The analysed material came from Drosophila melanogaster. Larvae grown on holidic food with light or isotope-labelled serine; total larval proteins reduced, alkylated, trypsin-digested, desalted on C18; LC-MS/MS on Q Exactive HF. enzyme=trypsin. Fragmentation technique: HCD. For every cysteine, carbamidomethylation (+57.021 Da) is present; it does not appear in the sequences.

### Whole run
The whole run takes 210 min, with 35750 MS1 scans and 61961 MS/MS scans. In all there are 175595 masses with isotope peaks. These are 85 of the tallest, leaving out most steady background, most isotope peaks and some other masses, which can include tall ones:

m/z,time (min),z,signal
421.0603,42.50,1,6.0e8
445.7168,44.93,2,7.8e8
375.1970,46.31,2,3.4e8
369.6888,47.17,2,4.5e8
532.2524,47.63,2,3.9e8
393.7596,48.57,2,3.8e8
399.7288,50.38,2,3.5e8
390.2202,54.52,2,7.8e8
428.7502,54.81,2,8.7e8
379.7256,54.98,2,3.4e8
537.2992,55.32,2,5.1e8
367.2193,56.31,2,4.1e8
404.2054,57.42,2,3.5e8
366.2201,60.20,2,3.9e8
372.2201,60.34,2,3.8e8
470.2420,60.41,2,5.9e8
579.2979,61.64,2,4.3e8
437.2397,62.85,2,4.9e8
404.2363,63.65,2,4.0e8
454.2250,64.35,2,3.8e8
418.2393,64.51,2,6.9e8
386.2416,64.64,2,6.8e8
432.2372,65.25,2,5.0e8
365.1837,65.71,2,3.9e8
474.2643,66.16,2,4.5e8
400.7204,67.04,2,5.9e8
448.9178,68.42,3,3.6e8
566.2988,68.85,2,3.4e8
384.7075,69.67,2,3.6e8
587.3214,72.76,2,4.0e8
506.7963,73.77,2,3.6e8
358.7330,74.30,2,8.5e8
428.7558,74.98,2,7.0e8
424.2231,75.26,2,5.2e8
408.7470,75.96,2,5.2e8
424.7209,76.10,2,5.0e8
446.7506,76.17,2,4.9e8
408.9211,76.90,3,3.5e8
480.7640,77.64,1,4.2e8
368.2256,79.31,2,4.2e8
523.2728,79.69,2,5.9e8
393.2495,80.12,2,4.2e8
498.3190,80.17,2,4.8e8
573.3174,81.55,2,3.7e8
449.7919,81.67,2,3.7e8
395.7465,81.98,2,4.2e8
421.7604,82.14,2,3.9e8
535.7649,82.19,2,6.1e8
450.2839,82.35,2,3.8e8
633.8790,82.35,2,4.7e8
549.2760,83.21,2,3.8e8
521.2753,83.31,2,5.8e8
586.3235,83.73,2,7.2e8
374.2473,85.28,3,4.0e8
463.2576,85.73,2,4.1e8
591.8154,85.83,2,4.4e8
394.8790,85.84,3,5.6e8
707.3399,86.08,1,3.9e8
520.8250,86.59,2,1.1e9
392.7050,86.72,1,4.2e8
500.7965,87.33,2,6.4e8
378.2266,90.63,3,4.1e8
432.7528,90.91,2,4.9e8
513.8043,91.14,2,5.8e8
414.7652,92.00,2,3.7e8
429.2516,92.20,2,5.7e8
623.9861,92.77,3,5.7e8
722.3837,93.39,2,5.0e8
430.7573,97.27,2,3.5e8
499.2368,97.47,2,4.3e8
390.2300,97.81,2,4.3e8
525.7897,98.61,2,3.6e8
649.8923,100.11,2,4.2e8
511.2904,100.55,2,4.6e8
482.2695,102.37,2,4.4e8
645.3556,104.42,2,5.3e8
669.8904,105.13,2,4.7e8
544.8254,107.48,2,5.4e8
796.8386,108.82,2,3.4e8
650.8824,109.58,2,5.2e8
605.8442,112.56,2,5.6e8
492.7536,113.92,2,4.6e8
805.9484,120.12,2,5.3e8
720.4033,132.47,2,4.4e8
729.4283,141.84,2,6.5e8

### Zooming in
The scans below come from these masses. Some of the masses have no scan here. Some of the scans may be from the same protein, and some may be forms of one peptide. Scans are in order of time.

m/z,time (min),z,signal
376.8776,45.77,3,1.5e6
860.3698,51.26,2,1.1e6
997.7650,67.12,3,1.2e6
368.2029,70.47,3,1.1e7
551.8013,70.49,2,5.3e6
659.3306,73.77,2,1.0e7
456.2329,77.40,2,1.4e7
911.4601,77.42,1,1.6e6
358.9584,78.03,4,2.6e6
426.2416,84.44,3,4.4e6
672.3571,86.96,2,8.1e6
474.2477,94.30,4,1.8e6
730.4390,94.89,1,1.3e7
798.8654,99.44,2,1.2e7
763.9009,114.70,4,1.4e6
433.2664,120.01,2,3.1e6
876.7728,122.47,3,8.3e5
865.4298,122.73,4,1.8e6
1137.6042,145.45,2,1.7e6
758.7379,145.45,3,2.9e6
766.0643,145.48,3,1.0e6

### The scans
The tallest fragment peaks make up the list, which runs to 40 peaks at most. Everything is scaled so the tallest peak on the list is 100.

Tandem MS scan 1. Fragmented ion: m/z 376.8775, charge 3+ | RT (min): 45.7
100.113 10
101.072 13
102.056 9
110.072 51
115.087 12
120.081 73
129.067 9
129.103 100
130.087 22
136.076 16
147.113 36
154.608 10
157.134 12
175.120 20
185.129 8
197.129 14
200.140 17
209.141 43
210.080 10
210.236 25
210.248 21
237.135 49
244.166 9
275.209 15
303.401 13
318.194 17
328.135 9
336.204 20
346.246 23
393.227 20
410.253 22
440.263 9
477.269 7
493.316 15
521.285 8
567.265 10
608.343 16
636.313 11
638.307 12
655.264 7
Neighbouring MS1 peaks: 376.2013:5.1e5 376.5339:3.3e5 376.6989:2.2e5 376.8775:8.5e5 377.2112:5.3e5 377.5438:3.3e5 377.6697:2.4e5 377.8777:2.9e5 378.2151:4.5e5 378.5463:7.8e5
Candidates, best first: {"HVVGQDFAKK": 0.99}
Peak identities: {"y1": 147.113, "y2": 275.209, "y3": 346.246, "y4": 493.316, "y5": 608.343, "b2": 237.135, "b3": 336.204, "b4": 393.227, "b5": 521.285, "b6": 636.313, "y1-18": 129.103, "y1-17": 130.087, "b3-18": 318.194, "a2": 209.141, "internal AK": 200.140, "imm. Q": 101.072, "imm. H": 110.072, "imm. F": 120.081}

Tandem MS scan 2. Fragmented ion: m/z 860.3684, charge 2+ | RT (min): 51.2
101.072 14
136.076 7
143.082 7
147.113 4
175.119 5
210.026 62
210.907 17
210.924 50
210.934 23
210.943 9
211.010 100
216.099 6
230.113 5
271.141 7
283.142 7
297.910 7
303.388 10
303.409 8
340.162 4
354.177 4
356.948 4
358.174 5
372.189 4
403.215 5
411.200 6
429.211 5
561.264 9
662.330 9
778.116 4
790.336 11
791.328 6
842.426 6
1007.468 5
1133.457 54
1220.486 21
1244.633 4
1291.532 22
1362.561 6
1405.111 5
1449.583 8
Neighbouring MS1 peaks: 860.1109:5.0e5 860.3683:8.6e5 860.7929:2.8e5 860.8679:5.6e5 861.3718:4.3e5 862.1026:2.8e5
Candidates, best first: {"AAQSAASPMDNDQEER": 0.99}
Peak identities: {"y1": 175.119, "y4": 561.264, "y6": 790.336, "y9": 1133.457, "y10": 1220.486, "y11": 1291.532, "y12": 1362.561, "y13": 1449.583, "b2": 143.082, "b3": 271.141, "b4": 358.174, "b5": 429.211, "b4-18": 340.162, "b5-18": 411.200, "internal SAA": 230.113, "imm. Q": 101.072}

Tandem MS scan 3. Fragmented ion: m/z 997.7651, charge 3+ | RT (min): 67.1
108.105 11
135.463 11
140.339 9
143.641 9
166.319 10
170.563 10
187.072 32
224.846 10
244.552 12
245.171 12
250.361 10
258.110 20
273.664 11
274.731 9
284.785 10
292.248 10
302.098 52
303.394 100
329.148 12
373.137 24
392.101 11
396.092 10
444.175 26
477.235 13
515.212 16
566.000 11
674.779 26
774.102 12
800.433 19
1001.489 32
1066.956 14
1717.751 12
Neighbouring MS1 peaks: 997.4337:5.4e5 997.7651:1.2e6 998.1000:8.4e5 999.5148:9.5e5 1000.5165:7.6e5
Candidates, best first: {"DADAAASGTVATDSDTTTDNDKNFENSEK at M+1": 0.45, "DADAAASGTVATDSDTTTDN(+0.98)DKNFENSEK": 0.05, "DADAAASGTVATDSDTTTDNDKN(+0.98)FENSEK": 0.05}
The 1 Da shift has two readings: isotope or deamidation.
Peak identities (first sequence): {"y4": 477.235, "b2": 187.072, "b3": 302.098, "b4": 373.137, "b5": 444.175, "b6": 515.212, "internal ADA": 258.110, "internal ADAA": 329.148}

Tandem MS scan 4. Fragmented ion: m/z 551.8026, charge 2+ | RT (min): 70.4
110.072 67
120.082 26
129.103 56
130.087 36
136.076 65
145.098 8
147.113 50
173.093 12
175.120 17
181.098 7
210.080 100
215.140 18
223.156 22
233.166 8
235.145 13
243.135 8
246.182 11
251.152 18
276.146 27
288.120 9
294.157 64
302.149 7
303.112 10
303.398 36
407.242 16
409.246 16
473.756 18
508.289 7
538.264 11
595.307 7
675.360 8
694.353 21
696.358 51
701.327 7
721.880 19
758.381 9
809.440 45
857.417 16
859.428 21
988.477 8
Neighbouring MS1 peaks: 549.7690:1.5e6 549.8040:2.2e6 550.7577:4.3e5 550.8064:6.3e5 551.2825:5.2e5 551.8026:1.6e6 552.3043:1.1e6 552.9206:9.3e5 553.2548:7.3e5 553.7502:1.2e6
Candidates, best first: {"GVHITADYVK": 0.99}
Peak identities: {"y1": 147.113, "y2": 246.182, "y3": 409.246, "y5": 595.307, "y6": 696.358, "y7": 809.440, "y8^2+": 473.756, "b3": 294.157, "b4": 407.242, "b5": 508.289, "b7": 694.353, "b8": 857.417, "y1-17": 130.087, "b3-18": 276.146, "a2": 129.103, "internal TA-28": 145.098, "internal TA": 173.093, "internal IT": 215.140, "internal HI-28": 223.156, "internal HI": 251.152, "internal TAD": 288.120, "imm. H": 110.072, "imm. Y": 136.076}

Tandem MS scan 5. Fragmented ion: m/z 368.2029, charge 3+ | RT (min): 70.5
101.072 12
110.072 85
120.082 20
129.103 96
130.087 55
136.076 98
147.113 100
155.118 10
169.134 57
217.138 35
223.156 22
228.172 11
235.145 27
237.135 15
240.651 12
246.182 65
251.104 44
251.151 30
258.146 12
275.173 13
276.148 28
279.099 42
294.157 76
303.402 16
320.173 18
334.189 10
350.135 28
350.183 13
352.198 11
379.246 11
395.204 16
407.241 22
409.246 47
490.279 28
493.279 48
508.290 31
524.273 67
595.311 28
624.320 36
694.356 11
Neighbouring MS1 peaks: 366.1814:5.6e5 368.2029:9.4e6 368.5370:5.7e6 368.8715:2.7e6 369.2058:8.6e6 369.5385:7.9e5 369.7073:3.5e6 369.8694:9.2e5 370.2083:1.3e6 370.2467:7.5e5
Same neutral mass as scan 4, in a different charge state and at about the same time. Shared peaks include that scan's b3, b4, b5, b7, y1, y2, y3 and y5.
Candidates, best first: {"GVHITADYVK": 0.99}
Peak identities: {"y1": 147.113, "y2": 246.182, "y3": 409.246, "y4": 524.273, "y5": 595.311, "b3": 294.157, "b4": 407.241, "b5": 508.290, "b7": 694.356, "y1-17": 130.087, "y2-18": 228.172, "b3-18": 276.148, "b5-18": 490.279, "a2": 129.103, "a4": 379.246, "internal HI-28": 223.156, "internal VH": 237.135, "internal DY-28": 251.104, "internal HI": 251.151, "internal DY": 279.099, "internal HIT-18": 334.189, "internal ADY": 350.135, "internal HIT": 352.198, "imm. H": 110.072, "imm. Y": 136.076}

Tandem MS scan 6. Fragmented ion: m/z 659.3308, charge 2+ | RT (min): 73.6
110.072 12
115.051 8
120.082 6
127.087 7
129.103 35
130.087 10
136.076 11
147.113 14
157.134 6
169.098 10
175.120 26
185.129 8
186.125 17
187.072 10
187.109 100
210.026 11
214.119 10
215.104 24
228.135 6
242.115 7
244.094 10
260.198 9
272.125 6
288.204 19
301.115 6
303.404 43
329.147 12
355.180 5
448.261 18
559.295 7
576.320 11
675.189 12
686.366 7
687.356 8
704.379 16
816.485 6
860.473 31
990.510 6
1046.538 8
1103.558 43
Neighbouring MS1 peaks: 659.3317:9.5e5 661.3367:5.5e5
Candidates, best first: {"DVGGEGVQQGMLK": 0.99}
Peak identities: {"y1": 147.113, "y2": 260.198, "y4": 448.261, "y5": 576.320, "y6": 704.379, "y8": 860.473, "y10": 1046.538, "y11": 1103.558, "b2": 215.104, "b3": 272.125, "b4": 329.147, "y1-18": 129.103, "y1-17": 130.087, "y5-17": 559.295, "y6-17": 687.356, "a2": 187.109, "internal GG": 115.051, "internal GE": 187.072, "internal VGG": 214.119, "internal VQ": 228.135, "internal GGE": 244.094, "internal GGEG": 301.115}

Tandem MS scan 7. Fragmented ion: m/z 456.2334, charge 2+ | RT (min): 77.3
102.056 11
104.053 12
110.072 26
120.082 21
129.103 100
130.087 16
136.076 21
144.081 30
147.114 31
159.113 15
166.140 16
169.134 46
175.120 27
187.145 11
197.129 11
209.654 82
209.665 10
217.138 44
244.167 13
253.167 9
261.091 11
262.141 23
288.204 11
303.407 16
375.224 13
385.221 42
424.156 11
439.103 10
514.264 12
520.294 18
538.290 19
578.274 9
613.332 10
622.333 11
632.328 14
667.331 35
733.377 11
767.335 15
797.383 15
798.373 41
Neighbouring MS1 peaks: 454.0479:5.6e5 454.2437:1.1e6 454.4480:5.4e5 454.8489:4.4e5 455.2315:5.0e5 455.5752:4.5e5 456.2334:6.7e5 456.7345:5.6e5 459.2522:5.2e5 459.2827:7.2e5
Candidates, best first: {"IMEYLDK": 0.99}
Peak identities: {"y1": 147.114, "y2": 262.141, "y3": 375.224, "y4": 538.290, "y5": 667.331, "y6": 798.373, "y1-18": 129.103, "y1-17": 130.087, "a2": 217.138, "internal MEY": 424.156, "imm. E": 102.056, "imm. M": 104.053, "imm. Y": 136.076}

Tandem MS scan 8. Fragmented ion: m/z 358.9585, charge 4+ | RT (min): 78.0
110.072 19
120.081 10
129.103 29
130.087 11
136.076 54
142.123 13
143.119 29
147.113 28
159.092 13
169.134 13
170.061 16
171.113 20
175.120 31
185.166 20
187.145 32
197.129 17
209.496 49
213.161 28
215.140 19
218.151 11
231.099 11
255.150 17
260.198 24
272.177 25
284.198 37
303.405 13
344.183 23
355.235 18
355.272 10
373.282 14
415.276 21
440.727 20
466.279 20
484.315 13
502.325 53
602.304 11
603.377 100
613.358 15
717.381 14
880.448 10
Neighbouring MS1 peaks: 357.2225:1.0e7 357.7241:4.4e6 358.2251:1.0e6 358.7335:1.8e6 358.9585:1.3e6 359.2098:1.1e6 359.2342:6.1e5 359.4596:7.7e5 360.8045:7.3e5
Candidates, best first: {"VLAVAVYNHYKR": 0.99}
Peak identities: {"y1": 175.120, "y3": 466.279, "y5": 717.381, "y6": 880.448, "y6^2+": 440.727, "b2": 213.161, "b3": 284.198, "a2": 185.166, "internal LAVA": 355.235, "imm. H": 110.072, "imm. Y": 136.076}

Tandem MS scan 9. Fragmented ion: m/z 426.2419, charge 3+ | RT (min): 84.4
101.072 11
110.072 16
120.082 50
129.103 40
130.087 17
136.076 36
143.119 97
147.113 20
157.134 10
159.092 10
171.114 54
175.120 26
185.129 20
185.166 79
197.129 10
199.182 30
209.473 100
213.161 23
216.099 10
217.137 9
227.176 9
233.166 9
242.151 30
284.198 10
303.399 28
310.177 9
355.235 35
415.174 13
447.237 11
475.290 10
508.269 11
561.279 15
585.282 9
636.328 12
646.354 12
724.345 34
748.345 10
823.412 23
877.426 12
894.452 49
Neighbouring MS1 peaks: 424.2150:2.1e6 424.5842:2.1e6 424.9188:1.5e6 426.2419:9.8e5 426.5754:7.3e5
Compared with scan 8, the neutral mass is about 156.10 Da lighter. Shared peaks include scan 8's b2 and b3. Moved by the same mass: scan 8's y3 to 310.177 (y2 here), y5 to 561.279 (y4 here), y6 to 724.345 (y5 here).
Candidates, best first: {"VLAVAVYNHYK": 0.99}
Peak identities: {"y1": 147.113, "y2": 310.177, "y3": 447.237, "y4": 561.279, "y5": 724.345, "y6": 823.412, "y7": 894.452, "b2": 213.161, "b3": 284.198, "y1-18": 129.103, "y1-17": 130.087, "y7-17": 877.426, "a2": 185.166, "internal AVA": 242.151, "internal LAVA": 355.235, "internal YNH": 415.174, "imm. H": 110.072, "imm. Y": 136.076}

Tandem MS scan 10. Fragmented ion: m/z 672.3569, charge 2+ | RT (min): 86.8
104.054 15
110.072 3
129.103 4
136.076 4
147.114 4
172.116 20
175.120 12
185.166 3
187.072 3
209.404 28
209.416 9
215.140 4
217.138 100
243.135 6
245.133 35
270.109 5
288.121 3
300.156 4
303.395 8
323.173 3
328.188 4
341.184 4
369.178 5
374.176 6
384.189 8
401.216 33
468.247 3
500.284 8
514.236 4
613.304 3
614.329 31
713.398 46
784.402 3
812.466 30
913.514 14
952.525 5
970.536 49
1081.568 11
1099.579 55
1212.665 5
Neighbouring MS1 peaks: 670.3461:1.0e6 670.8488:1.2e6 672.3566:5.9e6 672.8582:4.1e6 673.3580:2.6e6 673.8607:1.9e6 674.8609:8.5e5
Candidates, best first: {"MLEGTVVNVPER": 0.99}
Peak identities: {"y1": 175.120, "y3": 401.216, "y4": 500.284, "y5": 614.329, "y6": 713.398, "y7": 812.466, "y8": 913.514, "y9": 970.536, "y10": 1099.579, "y11": 1212.665, "b2": 245.133, "b3": 374.176, "y3-17": 384.189, "y9-18": 952.525, "y10-18": 1081.568, "b5-18": 514.236, "b6-18": 613.304, "a2": 217.138, "internal EG": 187.072, "internal LE-28": 215.140, "internal LE": 243.135, "internal EGT-18": 270.109, "internal EGT": 288.121, "internal LEG": 300.156, "imm. M": 104.054}

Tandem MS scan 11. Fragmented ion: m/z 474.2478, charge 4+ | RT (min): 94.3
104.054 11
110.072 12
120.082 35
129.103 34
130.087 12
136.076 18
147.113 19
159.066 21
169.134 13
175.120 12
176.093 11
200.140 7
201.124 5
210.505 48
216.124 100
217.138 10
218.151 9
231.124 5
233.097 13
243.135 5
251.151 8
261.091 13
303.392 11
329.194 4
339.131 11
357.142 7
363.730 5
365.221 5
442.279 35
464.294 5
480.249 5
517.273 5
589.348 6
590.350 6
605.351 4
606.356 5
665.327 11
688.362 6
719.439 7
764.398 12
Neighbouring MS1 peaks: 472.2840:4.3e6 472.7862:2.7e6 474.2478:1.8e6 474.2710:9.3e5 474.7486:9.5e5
Candidates, best first: {"IMEYLDKHVVGQDFAK at M+1": 0.90}
Peak identities: {"y1": 147.113, "y2": 218.151, "y3": 365.221, "y4": 480.249, "y6": 665.327, "y7": 764.398, "y1-18": 129.103, "y1-17": 130.087, "y2-18": 200.140, "y2-17": 201.124, "a2": 217.138, "imm. M": 104.054, "imm. H": 110.072, "imm. F": 120.082, "imm. Y": 136.076}

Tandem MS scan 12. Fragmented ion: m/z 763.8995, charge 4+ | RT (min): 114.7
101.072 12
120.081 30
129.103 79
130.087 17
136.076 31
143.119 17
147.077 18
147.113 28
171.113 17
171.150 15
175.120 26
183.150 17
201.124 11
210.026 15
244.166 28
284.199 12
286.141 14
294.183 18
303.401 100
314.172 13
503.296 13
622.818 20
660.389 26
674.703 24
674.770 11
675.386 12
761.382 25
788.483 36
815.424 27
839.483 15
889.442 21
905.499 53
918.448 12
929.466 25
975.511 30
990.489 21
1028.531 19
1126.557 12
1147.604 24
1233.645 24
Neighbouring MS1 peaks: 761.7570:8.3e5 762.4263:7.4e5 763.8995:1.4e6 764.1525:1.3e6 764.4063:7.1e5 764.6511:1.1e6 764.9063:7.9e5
Candidates, best first: {"LRSFGVKPILDYSVEEDITQEEAEKR at M+1": 0.90}
Peak identities: {"y1": 175.120, "y4": 503.296, "y6": 761.382, "y7": 889.442, "y8": 990.489, "b6": 660.389, "b7": 788.483, "imm. Q": 101.072, "imm. F": 120.081, "imm. Y": 136.076}

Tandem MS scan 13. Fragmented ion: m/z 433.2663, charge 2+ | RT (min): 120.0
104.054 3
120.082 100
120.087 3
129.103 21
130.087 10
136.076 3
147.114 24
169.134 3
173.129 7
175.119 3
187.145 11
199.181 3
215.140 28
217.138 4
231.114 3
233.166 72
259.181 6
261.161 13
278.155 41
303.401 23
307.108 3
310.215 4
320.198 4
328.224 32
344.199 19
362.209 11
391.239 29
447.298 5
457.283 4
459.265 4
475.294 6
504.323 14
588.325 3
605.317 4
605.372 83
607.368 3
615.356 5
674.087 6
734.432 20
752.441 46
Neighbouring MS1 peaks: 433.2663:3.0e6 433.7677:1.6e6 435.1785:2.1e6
Candidates, best first: {"LFTLLMK": 0.99}
Peak identities: {"y1": 147.114, "y2": 278.155, "y3": 391.239, "y4": 504.323, "y5": 605.372, "y6": 752.441, "b2": 261.161, "b3": 362.209, "b4": 475.294, "y1-18": 129.103, "y1-17": 130.087, "y6-18": 734.432, "b3-18": 344.199, "b4-18": 457.283, "a2": 233.166, "a4": 447.298, "internal TL-28": 187.145, "internal TL": 215.140, "internal TLL-18": 310.215, "internal TLL": 328.224, "internal TLLM": 459.265, "imm. M": 104.054, "imm. F": 120.082}

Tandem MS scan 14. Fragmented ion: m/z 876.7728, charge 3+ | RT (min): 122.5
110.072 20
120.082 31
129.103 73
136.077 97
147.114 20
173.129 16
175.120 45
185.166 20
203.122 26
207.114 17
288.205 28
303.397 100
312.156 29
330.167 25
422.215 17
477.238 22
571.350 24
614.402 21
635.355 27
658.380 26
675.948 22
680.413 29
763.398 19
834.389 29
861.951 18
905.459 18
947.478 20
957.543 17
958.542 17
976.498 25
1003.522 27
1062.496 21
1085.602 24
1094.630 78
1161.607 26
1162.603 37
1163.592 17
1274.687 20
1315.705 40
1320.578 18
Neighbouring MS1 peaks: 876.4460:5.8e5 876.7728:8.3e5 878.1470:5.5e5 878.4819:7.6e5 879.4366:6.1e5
Candidates, best first: {"SFGVKPILDYSVEEDITQEEAEK at M+2": 0.90}
Peak identities: {"y1": 147.114, "y7": 834.389, "y8": 947.478, "y9": 1062.496, "y11": 1320.578, "b9": 957.543, "y1-18": 129.103, "y3-17": 330.167, "a2": 207.114, "imm. F": 120.082, "imm. Y": 136.077, "b9 isotope": 958.542}

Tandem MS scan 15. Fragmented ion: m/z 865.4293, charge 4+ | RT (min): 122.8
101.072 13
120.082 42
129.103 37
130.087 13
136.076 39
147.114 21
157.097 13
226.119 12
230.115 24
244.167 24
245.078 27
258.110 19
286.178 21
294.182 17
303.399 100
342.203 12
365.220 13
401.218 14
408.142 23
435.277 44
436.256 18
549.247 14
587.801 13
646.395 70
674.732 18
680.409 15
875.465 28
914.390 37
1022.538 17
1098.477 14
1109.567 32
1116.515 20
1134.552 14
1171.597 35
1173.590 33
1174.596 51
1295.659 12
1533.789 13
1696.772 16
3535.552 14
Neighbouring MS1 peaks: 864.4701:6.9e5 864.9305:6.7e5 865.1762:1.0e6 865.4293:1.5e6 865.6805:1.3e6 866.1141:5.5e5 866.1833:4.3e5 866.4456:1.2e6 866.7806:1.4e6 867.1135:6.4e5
Candidates, best first: {"QESSQEKNPSPAGSPQRDPLDVSFNDPIAAFK at M+2": 0.90}
Peak identities: {"y1": 147.114, "y2": 294.182, "y3": 365.220, "y4": 436.256, "y6": 646.395, "y8": 875.465, "y9": 1022.538, "y10": 1109.567, "y14": 1533.789, "y22^2+": 1171.597, "b2": 258.110, "y1-18": 129.103, "y1-17": 130.087, "b8-17": 914.390, "b10-17": 1098.477, "b10-18^2+": 549.247, "b21-17^2+": 1116.515, "a1": 101.072, "a2": 230.115, "internal PQ": 226.119, "imm. F": 120.082}

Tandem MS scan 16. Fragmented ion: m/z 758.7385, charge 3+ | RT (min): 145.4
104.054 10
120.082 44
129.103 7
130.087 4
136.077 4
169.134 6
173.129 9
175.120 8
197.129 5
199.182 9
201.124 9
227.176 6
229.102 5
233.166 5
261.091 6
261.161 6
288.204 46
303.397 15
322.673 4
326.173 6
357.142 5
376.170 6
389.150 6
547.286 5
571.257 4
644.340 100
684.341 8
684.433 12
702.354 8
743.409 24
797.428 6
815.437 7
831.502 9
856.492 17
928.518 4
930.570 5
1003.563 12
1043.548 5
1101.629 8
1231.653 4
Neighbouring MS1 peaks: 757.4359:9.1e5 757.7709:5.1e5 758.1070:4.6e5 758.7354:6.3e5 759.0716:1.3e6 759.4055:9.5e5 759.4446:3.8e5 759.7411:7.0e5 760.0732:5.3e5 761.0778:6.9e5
Candidates, best first: {"SIMEQLLLDPMFIVPGSDIR": 0.99}
Peak identities: {"y1": 175.120, "y2": 288.204, "y5": 547.286, "y6": 644.340, "y6^2+": 322.673, "y7": 743.409, "y8": 856.492, "y9": 1003.563, "y11": 1231.653, "b2": 201.124, "b6": 702.354, "b7": 815.437, "b8": 928.518, "b9": 1043.548, "b5-18": 571.257, "b6-18": 684.341, "b7-18": 797.428, "a2": 173.129, "internal VP-28": 169.134, "internal VP": 197.129, "internal LL-28": 199.182, "internal LL": 227.176, "internal PM": 229.102, "internal FI-28": 233.166, "internal ME": 261.091, "internal FI": 261.161, "internal LDP": 326.173, "internal PGSD": 357.142, "internal PMF": 376.170, "internal MEQ": 389.150, "imm. M": 104.054, "imm. F": 120.082}

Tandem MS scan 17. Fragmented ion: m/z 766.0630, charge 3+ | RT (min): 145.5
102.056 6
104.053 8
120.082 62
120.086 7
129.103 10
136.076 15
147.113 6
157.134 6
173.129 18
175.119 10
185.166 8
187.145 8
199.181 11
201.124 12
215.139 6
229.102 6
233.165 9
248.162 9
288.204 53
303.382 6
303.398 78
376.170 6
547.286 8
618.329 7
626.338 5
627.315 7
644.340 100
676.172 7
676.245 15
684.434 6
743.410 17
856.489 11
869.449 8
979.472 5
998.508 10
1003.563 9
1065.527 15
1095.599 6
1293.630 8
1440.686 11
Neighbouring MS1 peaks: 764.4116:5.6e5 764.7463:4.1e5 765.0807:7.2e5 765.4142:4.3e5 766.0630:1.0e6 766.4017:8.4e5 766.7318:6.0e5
Candidates, best first: {"SIMEQLLLDPMFIVPGSDIR, carrying a sodium ion in place of a proton (+21.982 Da) at an undetermined site": 0.40}
Peak identities: {"y1": 175.119, "y2": 288.204, "y5": 547.286, "y6": 644.340, "y7": 743.410, "y8": 856.489, "y9": 1003.563, "b2": 201.124, "b9": 1065.527, "b11": 1293.630, "b12": 1440.686, "y6-18": 626.338, "y6-17": 627.315, "a2": 173.129, "internal PM": 229.102, "internal PMF": 376.170, "imm. M": 104.053, "imm. F": 120.082}

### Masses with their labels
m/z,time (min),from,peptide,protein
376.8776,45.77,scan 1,HVVGQDFAKK,ClpX
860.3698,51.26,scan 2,AAQSAASPMDNDQEER,ClpX
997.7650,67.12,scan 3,DADAAASGTVATDSDTTTDNDKNFENSEK at M+1 (only a guess),"ClpX, if the peptide is right"
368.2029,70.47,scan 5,GVHITADYVK,ClpX
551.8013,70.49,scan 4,GVHITADYVK,ClpX
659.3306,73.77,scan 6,DVGGEGVQQGMLK,ClpX
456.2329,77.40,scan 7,IMEYLDK,ClpX
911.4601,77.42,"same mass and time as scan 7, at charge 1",IMEYLDK,ClpX
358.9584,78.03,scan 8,VLAVAVYNHYKR,ClpX
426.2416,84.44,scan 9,VLAVAVYNHYK,ClpX
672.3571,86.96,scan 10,MLEGTVVNVPER,ClpX
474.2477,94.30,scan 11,IMEYLDKHVVGQDFAK at M+1,ClpX
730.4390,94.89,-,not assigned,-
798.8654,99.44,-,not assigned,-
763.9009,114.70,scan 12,LRSFGVKPILDYSVEEDITQEEAEKR at M+1,slgA
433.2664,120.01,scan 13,LFTLLMK,a variant or close relative of slgA
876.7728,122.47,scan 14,SFGVKPILDYSVEEDITQEEAEK at M+2,slgA
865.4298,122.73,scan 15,QESSQEKNPSPAGSPQRDPLDVSFNDPIAAFK at M+2,slgA
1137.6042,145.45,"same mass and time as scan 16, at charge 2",SIMEQLLLDPMFIVPGSDIR,ClpX
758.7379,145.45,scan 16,SIMEQLLLDPMFIVPGSDIR,ClpX
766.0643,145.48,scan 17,SIMEQLLLDPMFIVPGSDIR with a sodium ion in place of a proton (+21.982 Da); the site is not settled (only a guess),"ClpX, if the peptide is right"

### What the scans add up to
- Scans 1, 2, 4, 5, 6, 7, 8, 9, 10, 11 and 16: 10 peptides of Caseinolytic protease chaperone subunit, isoform C (ClpX, A0A0B4LID7). These scans cover residues 195-223, 415-439, 495-510 and 601-630 of its 679 residues. Scans 3 and 17 may belong here too.
- Scans 12, 13, 14 and 15: 4 peptides of Proline dehydrogenase 1, mitochondrial (slgA, Q04499) or of its close relatives.